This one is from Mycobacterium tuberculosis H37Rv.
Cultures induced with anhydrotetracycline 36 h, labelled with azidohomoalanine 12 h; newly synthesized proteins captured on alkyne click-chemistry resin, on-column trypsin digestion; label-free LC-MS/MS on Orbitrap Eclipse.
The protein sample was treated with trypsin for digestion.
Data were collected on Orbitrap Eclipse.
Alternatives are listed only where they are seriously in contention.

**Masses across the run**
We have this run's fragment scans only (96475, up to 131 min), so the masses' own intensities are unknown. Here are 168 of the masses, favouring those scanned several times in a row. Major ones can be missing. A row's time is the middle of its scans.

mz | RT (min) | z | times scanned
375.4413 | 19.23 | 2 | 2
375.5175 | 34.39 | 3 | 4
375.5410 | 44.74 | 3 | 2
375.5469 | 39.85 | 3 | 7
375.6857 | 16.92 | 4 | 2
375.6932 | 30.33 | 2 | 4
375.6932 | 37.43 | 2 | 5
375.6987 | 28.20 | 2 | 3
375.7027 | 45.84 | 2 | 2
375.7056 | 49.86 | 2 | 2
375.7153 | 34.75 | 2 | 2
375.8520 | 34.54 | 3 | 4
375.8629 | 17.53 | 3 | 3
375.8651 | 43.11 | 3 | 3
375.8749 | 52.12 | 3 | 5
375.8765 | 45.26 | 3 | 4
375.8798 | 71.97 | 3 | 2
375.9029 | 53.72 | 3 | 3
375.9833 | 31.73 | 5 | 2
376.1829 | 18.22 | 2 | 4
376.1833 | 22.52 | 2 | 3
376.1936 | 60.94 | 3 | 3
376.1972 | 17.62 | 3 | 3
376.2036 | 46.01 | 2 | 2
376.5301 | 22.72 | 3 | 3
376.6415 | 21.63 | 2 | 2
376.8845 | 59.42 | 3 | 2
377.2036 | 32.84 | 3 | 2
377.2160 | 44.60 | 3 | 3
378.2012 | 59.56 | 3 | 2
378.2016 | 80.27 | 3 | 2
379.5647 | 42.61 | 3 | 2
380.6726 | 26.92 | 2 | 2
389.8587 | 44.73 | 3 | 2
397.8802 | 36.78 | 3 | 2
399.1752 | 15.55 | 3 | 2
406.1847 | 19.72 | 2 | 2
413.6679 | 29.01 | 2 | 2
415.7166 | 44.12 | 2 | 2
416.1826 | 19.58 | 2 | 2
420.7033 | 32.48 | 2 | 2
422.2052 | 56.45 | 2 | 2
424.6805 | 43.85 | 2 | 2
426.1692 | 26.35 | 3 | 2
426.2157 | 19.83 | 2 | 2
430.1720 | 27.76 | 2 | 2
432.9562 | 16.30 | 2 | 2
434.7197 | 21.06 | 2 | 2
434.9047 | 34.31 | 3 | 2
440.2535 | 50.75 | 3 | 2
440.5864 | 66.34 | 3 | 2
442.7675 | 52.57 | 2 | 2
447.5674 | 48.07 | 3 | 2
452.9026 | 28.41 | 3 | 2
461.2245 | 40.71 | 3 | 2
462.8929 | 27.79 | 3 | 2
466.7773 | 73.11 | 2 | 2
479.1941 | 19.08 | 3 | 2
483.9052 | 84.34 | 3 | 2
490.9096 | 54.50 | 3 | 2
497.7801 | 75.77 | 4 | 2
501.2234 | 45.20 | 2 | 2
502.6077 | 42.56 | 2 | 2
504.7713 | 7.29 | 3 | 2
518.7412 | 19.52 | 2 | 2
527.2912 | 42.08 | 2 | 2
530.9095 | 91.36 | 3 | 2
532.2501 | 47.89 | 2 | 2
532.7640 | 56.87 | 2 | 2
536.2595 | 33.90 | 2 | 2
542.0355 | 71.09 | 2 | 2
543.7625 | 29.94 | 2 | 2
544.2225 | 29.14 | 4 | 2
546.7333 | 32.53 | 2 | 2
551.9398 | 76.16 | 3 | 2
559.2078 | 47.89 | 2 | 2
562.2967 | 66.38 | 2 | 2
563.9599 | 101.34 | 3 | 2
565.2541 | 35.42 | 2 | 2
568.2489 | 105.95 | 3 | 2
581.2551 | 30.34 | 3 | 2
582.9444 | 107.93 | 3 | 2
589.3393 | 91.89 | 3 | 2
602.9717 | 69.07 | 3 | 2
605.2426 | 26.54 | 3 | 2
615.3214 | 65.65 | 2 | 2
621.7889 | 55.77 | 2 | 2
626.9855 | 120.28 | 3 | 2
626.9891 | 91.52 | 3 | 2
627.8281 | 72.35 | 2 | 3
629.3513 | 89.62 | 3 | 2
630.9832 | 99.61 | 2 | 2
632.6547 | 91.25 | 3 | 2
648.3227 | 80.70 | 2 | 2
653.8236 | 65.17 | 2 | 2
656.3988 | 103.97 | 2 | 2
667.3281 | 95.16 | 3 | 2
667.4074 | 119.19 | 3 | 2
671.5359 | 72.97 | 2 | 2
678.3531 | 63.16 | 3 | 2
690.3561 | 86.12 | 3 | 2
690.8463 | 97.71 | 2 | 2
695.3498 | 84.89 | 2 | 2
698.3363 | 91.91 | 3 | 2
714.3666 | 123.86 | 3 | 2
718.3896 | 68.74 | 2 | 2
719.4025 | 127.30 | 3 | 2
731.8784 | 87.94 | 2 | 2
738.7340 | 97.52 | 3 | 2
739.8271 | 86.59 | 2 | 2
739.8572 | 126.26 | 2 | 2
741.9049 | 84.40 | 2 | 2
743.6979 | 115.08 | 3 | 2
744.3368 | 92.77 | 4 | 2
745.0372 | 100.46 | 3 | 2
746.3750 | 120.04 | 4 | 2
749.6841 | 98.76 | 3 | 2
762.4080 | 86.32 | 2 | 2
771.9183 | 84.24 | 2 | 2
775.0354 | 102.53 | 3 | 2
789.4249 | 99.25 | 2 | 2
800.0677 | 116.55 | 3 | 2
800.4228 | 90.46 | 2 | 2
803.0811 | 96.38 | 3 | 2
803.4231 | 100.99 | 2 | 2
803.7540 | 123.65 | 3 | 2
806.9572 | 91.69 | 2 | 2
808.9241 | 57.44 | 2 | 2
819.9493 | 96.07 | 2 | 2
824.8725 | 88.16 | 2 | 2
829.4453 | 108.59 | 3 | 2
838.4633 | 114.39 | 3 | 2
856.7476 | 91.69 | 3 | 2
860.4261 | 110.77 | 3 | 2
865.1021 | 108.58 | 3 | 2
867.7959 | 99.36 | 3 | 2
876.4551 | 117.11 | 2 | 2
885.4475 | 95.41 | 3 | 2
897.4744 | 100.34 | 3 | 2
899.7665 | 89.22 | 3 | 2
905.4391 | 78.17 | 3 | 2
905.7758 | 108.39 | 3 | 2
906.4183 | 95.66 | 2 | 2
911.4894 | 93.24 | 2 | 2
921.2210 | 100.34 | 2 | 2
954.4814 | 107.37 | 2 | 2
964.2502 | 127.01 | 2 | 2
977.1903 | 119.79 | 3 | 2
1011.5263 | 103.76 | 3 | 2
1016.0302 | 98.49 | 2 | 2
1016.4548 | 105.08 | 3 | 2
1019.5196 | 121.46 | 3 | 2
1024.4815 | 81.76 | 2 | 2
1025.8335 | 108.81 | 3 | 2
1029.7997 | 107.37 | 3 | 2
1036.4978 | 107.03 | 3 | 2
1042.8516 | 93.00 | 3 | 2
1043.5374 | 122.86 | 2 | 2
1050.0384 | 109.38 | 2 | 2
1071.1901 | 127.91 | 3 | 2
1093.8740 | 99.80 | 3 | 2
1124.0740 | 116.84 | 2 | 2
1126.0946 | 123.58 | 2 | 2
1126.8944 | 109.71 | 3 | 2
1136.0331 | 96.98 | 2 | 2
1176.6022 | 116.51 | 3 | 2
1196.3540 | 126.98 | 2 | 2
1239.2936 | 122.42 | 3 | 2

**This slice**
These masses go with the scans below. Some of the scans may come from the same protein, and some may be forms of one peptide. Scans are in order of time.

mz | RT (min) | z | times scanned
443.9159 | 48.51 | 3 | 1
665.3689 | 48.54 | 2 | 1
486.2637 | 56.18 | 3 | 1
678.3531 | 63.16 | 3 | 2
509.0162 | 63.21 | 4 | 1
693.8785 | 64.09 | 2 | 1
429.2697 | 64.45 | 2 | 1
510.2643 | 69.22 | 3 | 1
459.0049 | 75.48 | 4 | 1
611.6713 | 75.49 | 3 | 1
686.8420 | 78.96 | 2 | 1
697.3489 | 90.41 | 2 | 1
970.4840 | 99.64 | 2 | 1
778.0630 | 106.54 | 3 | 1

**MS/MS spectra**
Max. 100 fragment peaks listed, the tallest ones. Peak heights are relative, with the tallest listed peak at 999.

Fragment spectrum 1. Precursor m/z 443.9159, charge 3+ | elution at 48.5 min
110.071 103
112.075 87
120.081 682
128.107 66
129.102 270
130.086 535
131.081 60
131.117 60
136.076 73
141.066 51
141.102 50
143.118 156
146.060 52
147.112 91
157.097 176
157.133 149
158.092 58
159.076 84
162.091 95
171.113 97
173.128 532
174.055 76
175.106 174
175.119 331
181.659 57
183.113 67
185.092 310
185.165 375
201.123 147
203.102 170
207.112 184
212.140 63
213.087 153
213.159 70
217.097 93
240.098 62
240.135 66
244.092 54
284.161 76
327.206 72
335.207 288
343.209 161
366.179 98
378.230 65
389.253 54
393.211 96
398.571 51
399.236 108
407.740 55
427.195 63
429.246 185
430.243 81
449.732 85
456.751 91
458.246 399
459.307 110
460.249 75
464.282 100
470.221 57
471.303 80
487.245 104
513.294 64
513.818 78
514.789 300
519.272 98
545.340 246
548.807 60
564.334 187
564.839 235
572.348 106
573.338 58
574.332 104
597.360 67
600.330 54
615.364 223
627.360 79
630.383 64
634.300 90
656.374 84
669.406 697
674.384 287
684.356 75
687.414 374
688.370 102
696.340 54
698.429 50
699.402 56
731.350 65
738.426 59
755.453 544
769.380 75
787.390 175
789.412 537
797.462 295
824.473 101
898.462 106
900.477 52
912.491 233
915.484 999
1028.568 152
Best hit: TTVIC[+57.0215]GLRPGQK - near certain
Fragment annotation: 915.484 y(8); 755.453 y(7); 130.086 y(1)-NH3; 458.246 y(8)^2+; 185.092 b(2)-H2O; 514.789 y(9)^2+; 129.102 y(1)-H2O; 429.246 y(4); 175.106 a(2); 203.102 b(2); 1028.568 y(9); 898.462 y(8)-NH3; 487.245 internal C[+57.0215]GLR; 147.112 y(1); 449.732 y(8)-NH3^2+; 284.161 b(3)-H2O; 378.230 y(7)^2+; 738.426 y(7)-NH3; 698.429 y(6)
Likely co-fragmented peptide: FSALDGAPTKPAR, charge 3, m/z 444.24; its peaks: 175.119 y(1); 343.209 y(3); 471.303 y(4); 572.348 y(5); 669.406 y(6); 797.462 y(8); 912.491 y(9)

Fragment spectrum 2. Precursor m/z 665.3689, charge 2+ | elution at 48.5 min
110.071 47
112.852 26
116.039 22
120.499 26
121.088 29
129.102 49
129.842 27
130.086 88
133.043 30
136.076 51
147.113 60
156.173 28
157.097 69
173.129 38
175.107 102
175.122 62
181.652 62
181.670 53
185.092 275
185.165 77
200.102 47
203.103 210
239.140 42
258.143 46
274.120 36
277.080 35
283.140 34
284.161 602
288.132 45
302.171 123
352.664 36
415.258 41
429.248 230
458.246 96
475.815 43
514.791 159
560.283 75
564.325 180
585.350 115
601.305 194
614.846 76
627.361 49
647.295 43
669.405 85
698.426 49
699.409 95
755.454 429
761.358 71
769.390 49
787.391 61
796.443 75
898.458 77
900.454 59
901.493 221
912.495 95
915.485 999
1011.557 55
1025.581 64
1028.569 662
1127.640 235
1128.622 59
Same neutral mass as scan 1, at another charge and at about the same time. Shared peaks include that scan's y(1), y(4), y(6), y(7), y(8), y(8)^2+, y(9) and y(9)^2+.
Best hit: TTVIC[+57.0215]GLRPGQK - near certain
Fragment annotation: 915.485 y(8); 1028.569 y(9); 284.161 b(3)-H2O; 755.454 y(7); 185.092 b(2)-H2O; 1127.640 y(10); 429.248 y(4); 901.493 b(8); 203.103 b(2); 564.325 y(10)^2+; 514.791 y(9)^2+; 302.171 b(3); 585.350 y(5); 175.107 a(2); 458.246 y(8)^2+; 130.086 y(1)-NH3; 898.458 y(8)-NH3; 614.846 y(11)^2+; 147.113 y(1); 698.426 y(6); 129.102 y(1)-H2O; 258.143 y(2)-NH3; 415.258 b(4); 283.140 internal PGQ; 133.043 imm C(cam)

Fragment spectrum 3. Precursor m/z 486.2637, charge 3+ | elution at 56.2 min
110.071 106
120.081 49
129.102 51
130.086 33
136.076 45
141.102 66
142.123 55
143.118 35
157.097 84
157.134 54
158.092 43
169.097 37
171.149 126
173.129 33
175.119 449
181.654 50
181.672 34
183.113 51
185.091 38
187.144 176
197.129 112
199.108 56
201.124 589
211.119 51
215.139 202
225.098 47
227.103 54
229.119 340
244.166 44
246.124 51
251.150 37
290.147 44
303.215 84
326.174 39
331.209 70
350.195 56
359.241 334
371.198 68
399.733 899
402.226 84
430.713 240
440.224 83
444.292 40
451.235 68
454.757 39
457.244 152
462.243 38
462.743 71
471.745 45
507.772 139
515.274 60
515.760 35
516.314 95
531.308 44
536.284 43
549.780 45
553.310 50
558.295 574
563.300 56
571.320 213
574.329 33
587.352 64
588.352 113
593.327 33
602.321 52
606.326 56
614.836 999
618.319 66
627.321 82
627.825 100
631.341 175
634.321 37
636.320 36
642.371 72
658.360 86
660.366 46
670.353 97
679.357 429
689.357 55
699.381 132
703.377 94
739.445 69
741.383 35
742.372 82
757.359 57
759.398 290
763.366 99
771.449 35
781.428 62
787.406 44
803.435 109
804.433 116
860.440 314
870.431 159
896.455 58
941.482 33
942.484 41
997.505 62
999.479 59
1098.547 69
Best hit: VEITTDARPDLAR - near certain
Fragment annotation: 614.836 y(11)^2+; 399.733 y(7)^2+; 201.124 a(2); 558.295 y(10)^2+; 175.119 y(1); 679.357 y(12)^2+; 229.119 b(2); 359.241 y(3); 571.320 y(5); 215.139 internal IT; 187.144 internal IT-CO; 457.244 y(8)^2+; 507.772 y(9)^2+; 197.129 internal IT-H2O; 670.353 y(12)-H2O^2+; 440.224 internal DARP; 1098.547 b(10); 997.505 y(9)-NH3; 781.428 y(7)-NH3; 896.455 y(8)-NH3; 553.310 y(5)-H2O; 549.780 b(10)^2+; 158.092 y(1)-NH3; 326.174 internal PDL

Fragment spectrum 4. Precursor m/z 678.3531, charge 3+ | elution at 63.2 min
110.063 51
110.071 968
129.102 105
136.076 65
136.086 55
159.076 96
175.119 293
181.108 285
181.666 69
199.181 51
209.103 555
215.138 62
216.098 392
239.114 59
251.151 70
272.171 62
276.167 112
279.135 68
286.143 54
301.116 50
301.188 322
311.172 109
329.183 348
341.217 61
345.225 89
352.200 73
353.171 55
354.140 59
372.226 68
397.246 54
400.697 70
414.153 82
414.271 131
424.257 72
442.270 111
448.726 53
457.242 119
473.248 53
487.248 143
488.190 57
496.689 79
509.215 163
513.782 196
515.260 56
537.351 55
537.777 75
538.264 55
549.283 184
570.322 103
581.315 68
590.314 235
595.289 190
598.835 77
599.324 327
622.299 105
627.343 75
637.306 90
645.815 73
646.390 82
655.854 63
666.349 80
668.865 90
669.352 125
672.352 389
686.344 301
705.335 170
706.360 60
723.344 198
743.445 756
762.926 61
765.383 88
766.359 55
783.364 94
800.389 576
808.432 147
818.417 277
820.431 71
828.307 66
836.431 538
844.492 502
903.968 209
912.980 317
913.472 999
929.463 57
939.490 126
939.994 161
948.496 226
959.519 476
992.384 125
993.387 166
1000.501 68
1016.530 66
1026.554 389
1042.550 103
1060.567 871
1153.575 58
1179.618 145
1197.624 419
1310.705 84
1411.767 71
Best hit: HAGQDLTLHTDTPSTIAVR - near certain
Fragment annotation: 110.071 imm H; 1060.567 y(10); 743.445 y(7); 209.103 b(2); 836.431 b(8); 844.492 y(8); 959.519 y(9); 1197.624 y(11); 672.352 precursor-H2O^3+; 599.324 y(11)^2+; 912.980 y(17)^2+; 175.119 y(1); 181.108 a(2); 818.417 b(8)-H2O; 590.314 y(11)-H2O^2+; 948.496 y(18)^2+; 903.968 y(17)-H2O^2+; 723.344 b(7); 595.289 b(11)^2+; 705.335 b(7)-H2O; 509.215 b(5); 939.994 y(18)-NH3^2+; 808.432 a(8); 1179.618 y(11)-H2O; 487.248 b(9)^2+; 939.490 y(18)-H2O^2+; 622.299 b(6); 1042.550 y(10)-H2O; 345.225 y(3); 1310.705 y(12); 646.390 y(6); 537.777 b(10)^2+; 645.815 b(12)^2+; 352.200 internal TLH; 820.431 y(15)^2+; 1411.767 y(13); 251.151 internal LH; 372.226 y(7)^2+; 655.854 y(12)^2+; 215.138 internal LT; 762.926 y(14)^2+; 354.140 internal HTD; 239.114 internal HT; 353.171 b(7)-H2O^2+; 286.143 internal TPS; 301.116 internal GQD
Likely co-fragmented peptide: TGGLLLNHC[+57.0215]ITR, charge 2, m/z 677.87; its peaks: 159.076 b(2); 216.098 b(3); 276.167 y(2); 329.183 b(4); 442.270 b(5); 549.283 y(4); 686.344 y(5); 800.389 y(6); 913.472 y(7); 1026.554 y(8)

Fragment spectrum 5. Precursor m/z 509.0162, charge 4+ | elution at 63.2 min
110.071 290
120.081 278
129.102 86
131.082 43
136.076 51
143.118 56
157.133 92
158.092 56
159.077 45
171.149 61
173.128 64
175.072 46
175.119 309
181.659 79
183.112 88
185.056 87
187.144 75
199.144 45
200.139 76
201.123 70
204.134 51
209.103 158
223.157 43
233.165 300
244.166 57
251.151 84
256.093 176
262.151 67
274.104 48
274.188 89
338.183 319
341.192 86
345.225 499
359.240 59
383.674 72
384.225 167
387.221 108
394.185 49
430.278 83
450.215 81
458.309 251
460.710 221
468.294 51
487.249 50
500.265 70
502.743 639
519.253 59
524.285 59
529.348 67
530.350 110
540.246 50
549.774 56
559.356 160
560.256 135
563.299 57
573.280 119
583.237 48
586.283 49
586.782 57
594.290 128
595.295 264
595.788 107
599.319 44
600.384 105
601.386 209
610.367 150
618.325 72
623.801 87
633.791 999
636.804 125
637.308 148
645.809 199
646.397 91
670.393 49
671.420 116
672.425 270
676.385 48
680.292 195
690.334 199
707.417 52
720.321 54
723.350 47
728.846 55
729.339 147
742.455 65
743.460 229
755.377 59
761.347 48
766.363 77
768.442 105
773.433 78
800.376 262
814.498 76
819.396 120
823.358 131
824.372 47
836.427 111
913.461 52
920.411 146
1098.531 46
The same neutral mass as scan 4, at another charge and at about the same time. The peaks in common include that scan's b(7), b(8), b(9)^2+, b(12)^2+, y(1), y(3), y(6) and y(11)^2+.
Best hit: HAGQDLTLHTDTPSTIAVR - near certain
Fragment annotation: 345.225 y(3); 175.119 y(1); 110.071 imm H; 458.309 y(4); 645.809 b(12)^2+; 559.356 y(5); 209.103 b(2); 637.308 b(12)-H2O^2+ 13C; 729.339 b(14)-NH3^2+; 636.804 b(12)-H2O^2+; 819.396 b(8)-NH3; 836.427 b(8); 646.397 y(6); 274.188 y(2); 586.782 b(11)-H2O^2+ 13C; 158.092 y(1)-NH3; 728.846 b(14)-H2O^2+; 487.249 b(9)^2+; 586.283 b(11)-H2O^2+; 394.185 b(4); 723.350 b(7); 599.319 y(11)^2+
Likely co-fragmented peptide: SASPLLGMSR, charge 2, m/z 509.77; its peaks: 159.077 b(2); 262.151 y(2); 450.215 y(4); 563.299 y(5); 676.385 y(6); 773.433 y(7)

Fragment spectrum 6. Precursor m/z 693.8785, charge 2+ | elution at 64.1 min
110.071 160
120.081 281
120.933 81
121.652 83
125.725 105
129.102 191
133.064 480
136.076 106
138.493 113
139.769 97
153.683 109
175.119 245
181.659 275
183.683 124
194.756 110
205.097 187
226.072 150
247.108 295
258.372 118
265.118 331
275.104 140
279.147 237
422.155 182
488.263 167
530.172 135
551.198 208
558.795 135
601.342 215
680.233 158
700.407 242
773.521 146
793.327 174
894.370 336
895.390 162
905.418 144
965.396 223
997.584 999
Best hit: FGGQPTVVLGQQR - near certain
Fragment annotation: 997.584 y(9); 120.081 imm F; 175.119 y(1); 700.407 y(6); 601.342 y(5); 205.097 b(2); 488.263 y(4)

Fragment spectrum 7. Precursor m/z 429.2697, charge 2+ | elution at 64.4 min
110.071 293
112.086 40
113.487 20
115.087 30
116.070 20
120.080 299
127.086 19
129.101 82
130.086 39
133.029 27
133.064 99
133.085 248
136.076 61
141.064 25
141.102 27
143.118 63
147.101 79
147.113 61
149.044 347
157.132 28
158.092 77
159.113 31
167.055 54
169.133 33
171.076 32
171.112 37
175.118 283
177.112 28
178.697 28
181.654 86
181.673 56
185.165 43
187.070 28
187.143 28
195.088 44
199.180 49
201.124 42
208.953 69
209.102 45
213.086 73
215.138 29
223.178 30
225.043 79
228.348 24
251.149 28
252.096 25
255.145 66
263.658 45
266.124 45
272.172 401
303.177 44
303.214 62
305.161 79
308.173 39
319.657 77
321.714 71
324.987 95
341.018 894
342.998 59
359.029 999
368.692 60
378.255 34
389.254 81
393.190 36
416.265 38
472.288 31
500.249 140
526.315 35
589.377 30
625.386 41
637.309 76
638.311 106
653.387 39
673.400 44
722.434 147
Best hit: LATRLQR - long shot
Fragment annotation: 175.118 y(1); 158.092 y(1)-NH3; 303.177 y(2); 673.400 y(5); 112.086 imm R-NH3; 416.265 y(3); 157.132 a(2)

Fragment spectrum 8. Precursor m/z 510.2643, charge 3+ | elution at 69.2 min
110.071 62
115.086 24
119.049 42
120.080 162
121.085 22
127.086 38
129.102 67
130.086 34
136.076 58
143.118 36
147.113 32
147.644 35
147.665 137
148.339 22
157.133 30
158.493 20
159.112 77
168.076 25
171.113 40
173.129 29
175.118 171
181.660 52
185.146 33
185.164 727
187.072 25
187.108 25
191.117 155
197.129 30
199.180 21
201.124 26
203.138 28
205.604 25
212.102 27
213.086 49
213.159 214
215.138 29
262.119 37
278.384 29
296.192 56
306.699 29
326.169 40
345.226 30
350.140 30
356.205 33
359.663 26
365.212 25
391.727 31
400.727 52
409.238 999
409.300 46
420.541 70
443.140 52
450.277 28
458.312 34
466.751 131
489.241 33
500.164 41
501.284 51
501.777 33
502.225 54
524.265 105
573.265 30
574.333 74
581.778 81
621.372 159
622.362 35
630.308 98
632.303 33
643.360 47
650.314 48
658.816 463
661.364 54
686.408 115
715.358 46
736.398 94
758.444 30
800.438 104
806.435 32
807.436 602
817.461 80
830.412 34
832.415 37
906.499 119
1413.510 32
Best hit: VIGPDDDPEFLRR - near certain
Fragment annotation: 409.238 y(6)^2+; 185.164 a(2); 658.816 y(11)^2+; 213.159 b(2); 175.118 y(1); 120.080 imm F; 466.751 y(7)^2+; 524.265 y(8)^2+; 800.438 y(6)-NH3; 630.308 y(10)^2+; 581.778 y(9)^2+; 817.461 y(6); 420.541 y(10)^3+; 296.192 y(4)^2+; 443.140 internal PDDD; 400.727 y(6)-NH3^2+; 213.086 internal PD; 643.360 internal PEFLR; 715.358 y(12)^2+; 171.113 internal IG; 143.118 internal IG-CO; 573.265 y(9)-NH3^2+; 121.085 imm F 13C

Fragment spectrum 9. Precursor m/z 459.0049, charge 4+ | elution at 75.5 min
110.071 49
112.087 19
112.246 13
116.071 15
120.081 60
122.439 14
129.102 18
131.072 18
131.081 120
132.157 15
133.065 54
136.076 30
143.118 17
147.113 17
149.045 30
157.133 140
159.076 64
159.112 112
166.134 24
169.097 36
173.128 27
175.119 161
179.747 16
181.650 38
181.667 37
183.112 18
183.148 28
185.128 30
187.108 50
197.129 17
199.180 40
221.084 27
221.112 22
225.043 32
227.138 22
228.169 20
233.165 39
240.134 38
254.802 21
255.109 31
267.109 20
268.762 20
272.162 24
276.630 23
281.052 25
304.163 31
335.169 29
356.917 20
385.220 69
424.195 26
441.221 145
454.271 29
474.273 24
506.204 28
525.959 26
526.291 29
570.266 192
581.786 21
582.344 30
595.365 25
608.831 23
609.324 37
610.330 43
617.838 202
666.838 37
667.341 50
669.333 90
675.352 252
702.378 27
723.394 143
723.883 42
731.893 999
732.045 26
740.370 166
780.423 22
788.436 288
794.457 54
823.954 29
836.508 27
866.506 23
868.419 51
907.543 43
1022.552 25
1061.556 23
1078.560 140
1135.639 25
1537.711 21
Best hit: VSAILDRPLQAVEHER - near certain
Fragment annotation: 731.893 y(12)^2+; 788.436 y(13)^2+; 675.352 y(11)^2+; 617.838 y(10)^2+; 570.266 y(4); 740.370 y(6); 175.119 y(1); 441.221 y(3); 1078.560 y(9); 157.133 internal AI-CO; 131.081 internal SA-CO; 159.112 a(2); 669.333 y(5); 385.220 internal LDR; 159.076 internal SA; 667.341 y(11)-NH3^2+ 13C; 187.108 b(2); 110.071 imm H; 240.134 b(3)-H2O; 666.838 y(11)-NH3^2+; 609.324 y(10)-NH3^2+; 169.097 b(2)-H2O; 304.163 y(2); 185.128 internal AI; 335.169 y(5)^2+; 823.954 y(14)^2+; 526.291 y(13)^3+ 13C; 525.959 y(13)^3+; 424.195 y(3)-NH3; 272.162 internal SAI; 276.630 y(4)-H2O^2+; 608.831 y(10)-H2O^2+; 221.112 y(3)^2+; 267.109 internal EH; 112.087 imm R-NH3

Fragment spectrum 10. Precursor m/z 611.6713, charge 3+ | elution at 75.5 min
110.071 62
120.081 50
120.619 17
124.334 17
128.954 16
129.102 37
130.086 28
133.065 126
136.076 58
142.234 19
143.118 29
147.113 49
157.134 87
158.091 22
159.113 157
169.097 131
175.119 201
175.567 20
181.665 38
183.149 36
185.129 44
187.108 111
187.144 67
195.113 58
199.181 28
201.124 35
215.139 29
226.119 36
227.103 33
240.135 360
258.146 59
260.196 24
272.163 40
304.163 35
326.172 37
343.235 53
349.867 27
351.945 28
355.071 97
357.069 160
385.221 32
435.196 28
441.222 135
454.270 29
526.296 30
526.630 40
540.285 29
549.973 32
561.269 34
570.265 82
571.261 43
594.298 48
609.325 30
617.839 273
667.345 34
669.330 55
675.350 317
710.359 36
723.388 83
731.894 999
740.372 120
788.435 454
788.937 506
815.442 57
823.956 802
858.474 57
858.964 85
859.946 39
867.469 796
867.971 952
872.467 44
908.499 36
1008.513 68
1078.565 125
The same neutral mass as scan 9, in a different charge state and at about the same time. Shared peaks include that scan's y(5), y(6), y(9), y(10)^2+, y(11)^2+, y(12)^2+, y(13)^2+ and y(14)^2+.
Best hit: VSAILDRPLQAVEHER - near certain
Fragment annotation: 731.894 y(12)^2+; 867.971 y(15)^2+ 13C; 823.956 y(14)^2+; 867.469 y(15)^2+; 788.937 y(13)^2+ 13C; 788.435 y(13)^2+; 240.135 b(3)-H2O; 675.350 y(11)^2+; 617.839 y(10)^2+; 175.119 y(1); 159.113 a(2); 441.222 y(3); 169.097 b(2)-H2O; 1078.565 y(9); 740.372 y(6); 187.108 b(2); 157.134 internal AI-CO; 858.964 y(15)-NH3^2+; 723.388 y(12)-NH3^2+; 570.265 y(4); 110.071 imm H; 258.146 b(3); 815.442 y(14)-NH3^2+; 858.474 y(15)-H2O^2+; 669.330 y(5); 185.129 internal AI; 272.163 internal SAI; 304.163 y(2); 385.221 internal LDR; 609.325 y(10)-NH3^2+; 158.091 y(1)-NH3

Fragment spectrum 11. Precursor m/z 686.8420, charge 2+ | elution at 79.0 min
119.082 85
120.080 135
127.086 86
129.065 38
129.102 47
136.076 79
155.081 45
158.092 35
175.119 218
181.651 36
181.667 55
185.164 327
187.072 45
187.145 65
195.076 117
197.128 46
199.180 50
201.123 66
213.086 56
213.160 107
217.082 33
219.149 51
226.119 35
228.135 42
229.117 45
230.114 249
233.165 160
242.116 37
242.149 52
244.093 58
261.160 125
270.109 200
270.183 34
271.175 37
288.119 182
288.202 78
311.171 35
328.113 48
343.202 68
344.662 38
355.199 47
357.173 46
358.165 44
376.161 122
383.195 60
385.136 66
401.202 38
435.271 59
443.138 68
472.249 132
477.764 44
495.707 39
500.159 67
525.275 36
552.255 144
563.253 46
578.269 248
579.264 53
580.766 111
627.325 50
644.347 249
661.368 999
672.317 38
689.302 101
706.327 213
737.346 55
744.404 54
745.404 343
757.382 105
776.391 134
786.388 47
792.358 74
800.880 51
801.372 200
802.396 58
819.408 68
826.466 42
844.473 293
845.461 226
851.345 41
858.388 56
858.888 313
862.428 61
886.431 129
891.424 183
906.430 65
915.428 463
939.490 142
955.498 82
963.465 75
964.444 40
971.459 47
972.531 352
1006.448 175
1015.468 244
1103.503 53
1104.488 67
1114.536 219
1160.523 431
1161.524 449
Compared with scan 8, the neutral mass is about 156.10 Da lighter. Recurring here: that scan's b(2) and y(1). Shifted by that mass, divided by the ion's charge: that scan's y(6) to 661.368 (y(5) here), y(10)^2+ to 552.255 (y(9)^2+ here), y(11)^2+ to 580.766 (y(10)^2+ here).
Best hit: VIGPDDDPEFLR - near certain
Fragment annotation: 661.368 y(5); 1161.524 y(10) 13C; 1160.523 y(10); 185.164 a(2); 644.347 y(5)-NH3; 175.119 y(1); 270.109 internal GPD; 891.424 y(7); 1006.448 y(8); 552.255 y(9)^2+; 120.080 imm F; 776.391 y(6); 580.766 y(10)^2+; 213.160 b(2); 288.202 y(2); 443.138 internal PDDD; 385.136 internal GPDD; 383.195 internal IGPD; 435.271 y(3); 1103.503 y(9); 328.113 internal PDD; 271.175 y(2)-NH3; 158.092 y(1)-NH3; 270.183 b(3)
Likely co-fragmented peptide: ADTIQVTPQMLR, charge 2, m/z 686.87; its peaks: 187.072 b(2); 288.119 b(3); 401.202 b(4); 745.404 y(6); 844.473 y(7); 972.531 y(8)

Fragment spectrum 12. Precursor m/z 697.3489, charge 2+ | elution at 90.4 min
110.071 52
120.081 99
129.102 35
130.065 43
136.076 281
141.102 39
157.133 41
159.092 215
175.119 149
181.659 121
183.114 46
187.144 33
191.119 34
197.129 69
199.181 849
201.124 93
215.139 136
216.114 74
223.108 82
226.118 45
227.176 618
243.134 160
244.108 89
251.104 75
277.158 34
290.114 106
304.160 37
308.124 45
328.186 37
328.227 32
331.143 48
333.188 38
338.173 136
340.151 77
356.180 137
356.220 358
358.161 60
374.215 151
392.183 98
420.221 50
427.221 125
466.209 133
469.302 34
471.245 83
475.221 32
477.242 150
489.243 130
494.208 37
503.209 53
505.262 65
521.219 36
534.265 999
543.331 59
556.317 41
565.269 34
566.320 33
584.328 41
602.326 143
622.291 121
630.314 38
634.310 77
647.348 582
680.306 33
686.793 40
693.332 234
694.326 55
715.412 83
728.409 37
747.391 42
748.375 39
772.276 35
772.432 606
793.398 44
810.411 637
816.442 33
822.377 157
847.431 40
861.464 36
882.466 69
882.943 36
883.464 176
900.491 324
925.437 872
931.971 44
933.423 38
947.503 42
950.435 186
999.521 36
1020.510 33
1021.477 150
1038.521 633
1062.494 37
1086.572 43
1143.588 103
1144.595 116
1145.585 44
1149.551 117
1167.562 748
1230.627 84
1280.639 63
Best hit: YSGWQGLLDAQR - near certain
Fragment annotation: 772.432 y(7); 900.491 y(8); 136.076 imm Y; 159.092 imm W; 883.464 y(8)-NH3; 374.215 y(3); 175.119 y(1); 602.326 y(5); 466.209 a(4); 489.243 y(4); 1144.595 y(10) 13C; 290.114 b(3)-H2O; 1143.588 y(10); 1230.627 y(11); 715.412 y(6); 223.108 a(2); 251.104 b(2); 331.143 internal SGW; 308.124 b(3); 1086.572 y(9); 494.208 b(4)
Likely co-fragmented peptide: LLELDYLGGSGTR, charge 2, m/z 697.37; its peaks: 227.176 b(2); 333.188 y(3); 356.220 b(3); 420.221 y(4); 469.302 b(4); 477.242 y(5); 534.265 y(6); 584.328 b(5); 647.348 y(7); 747.391 b(6); 810.411 y(8); 925.437 y(9); 1038.521 y(10); 1167.562 y(11)

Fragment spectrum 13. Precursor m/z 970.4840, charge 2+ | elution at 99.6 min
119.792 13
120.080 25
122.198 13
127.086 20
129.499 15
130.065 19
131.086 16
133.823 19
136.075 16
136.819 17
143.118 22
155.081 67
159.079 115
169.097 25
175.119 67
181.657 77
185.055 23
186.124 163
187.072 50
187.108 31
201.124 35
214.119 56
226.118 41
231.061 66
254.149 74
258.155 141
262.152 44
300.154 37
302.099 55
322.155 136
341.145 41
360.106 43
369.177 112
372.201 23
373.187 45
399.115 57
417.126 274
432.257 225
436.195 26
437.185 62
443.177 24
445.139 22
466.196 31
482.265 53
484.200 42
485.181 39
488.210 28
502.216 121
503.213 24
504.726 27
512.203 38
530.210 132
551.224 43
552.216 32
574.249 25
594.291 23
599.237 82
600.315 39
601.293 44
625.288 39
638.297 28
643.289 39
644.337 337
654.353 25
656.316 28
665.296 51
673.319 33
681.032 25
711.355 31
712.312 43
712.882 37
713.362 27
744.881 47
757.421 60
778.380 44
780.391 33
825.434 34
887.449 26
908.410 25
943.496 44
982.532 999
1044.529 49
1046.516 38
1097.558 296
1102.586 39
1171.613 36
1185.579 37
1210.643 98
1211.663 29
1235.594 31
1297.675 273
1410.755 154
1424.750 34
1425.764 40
Best hit: DDEGILSIDPQLPDGISR - near certain
Fragment annotation: 982.532 y(9); 644.337 y(6); 1097.558 y(10); 417.126 b(4); 1297.675 y(12); 432.257 y(4); 1410.755 y(13); 530.210 b(5); 502.216 a(5); 1210.643 y(11); 175.119 y(1); 231.061 b(2); 757.421 y(7); 399.115 b(4)-H2O; 302.099 internal DEG; 187.072 internal EG; 262.152 y(2); 712.312 b(7)-H2O; 360.106 b(3); 341.145 internal DPQ; 226.118 internal PQ; 643.289 b(6); 625.288 b(6)-H2O; 512.203 b(5)-H2O; 300.154 internal EGI; 201.124 internal LS

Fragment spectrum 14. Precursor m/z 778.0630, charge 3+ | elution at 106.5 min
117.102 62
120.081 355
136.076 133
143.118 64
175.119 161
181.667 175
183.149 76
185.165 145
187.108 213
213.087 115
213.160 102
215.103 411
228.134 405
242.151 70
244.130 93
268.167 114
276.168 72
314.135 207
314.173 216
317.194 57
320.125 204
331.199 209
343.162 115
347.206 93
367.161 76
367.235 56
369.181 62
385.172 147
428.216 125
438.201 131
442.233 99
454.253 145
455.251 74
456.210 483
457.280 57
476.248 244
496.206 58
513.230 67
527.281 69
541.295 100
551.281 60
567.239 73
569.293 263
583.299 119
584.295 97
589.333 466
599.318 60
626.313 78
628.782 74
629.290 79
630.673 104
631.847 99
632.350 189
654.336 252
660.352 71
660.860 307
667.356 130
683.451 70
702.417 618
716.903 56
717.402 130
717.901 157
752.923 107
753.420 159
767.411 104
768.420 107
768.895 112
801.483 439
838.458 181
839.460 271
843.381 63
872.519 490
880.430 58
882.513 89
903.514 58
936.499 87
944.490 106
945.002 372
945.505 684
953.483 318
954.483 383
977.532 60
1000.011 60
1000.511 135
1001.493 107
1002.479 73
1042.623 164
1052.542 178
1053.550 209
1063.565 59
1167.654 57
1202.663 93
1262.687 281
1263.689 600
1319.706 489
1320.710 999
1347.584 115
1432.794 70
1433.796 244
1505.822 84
Best hit: IVTGDGSLEEEC[+57.0215]GLAVLIETAR - near certain
Fragment annotation: 702.417 y(6); 872.519 y(8); 589.333 y(5); 801.483 y(7); 476.248 y(4); 1042.623 y(10); 175.119 y(1); 185.165 a(2); 1347.584 b(13); 1001.493 b(10); 213.160 b(2); 347.206 y(3); 1202.663 y(11)
Likely co-fragmented peptide: VDVQPDTAAIGPLVDALAEHAAR, charge 3, m/z 777.08; its peaks: 215.103 b(2); 314.173 b(3); 317.194 y(3); 442.233 b(4); 454.253 y(4); 583.299 y(5); 654.336 y(6); 838.458 y(8); 953.483 y(9); 1262.687 y(12); 1319.706 y(13); 1432.794 y(14)

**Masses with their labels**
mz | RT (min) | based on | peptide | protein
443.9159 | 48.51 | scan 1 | TTVIC[+57.0215]GLRPGQK | Rv3401
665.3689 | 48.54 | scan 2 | TTVIC[+57.0215]GLRPGQK | Rv3401
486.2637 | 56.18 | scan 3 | VEITTDARPDLAR | Rv3401
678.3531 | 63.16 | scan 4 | HAGQDLTLHTDTPSTIAVR | Rv3401
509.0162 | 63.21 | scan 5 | HAGQDLTLHTDTPSTIAVR | Rv3401
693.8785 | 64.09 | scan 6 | FGGQPTVVLGQQR | accD3
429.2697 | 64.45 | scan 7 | LATRLQR (only a guess) | accD3, if the peptide is right
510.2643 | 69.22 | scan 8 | VIGPDDDPEFLRR | Conserved protein (V5QPR5)
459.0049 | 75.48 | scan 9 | VSAILDRPLQAVEHER | Rv3401
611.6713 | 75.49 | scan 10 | VSAILDRPLQAVEHER | Rv3401
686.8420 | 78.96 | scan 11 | VIGPDDDPEFLR | Conserved protein (V5QPR5)
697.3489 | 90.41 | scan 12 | YSGWQGLLDAQR | Rv3401
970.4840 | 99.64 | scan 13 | DDEGILSIDPQLPDGISR | Rv3401
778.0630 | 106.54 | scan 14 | IVTGDGSLEEEC[+57.0215]GLAVLIETAR | Rv3401

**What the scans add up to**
- Scans 1, 2, 3, 4, 5, 9, 10, 12, 13 and 14: 7 peptides of Uncharacterized glycosyl hydrolase Rv3401 (Rv3401, P9WN13). These scans cover residues 187-202, 234-258, 291-302, 443-464, 689-706 and 743-761 of its 786 residues.
- Scans 8 and 11: 2 peptides of Conserved protein (Rv0530A, V5QPR5). These scans cover residues 32-44 of its 53 residues.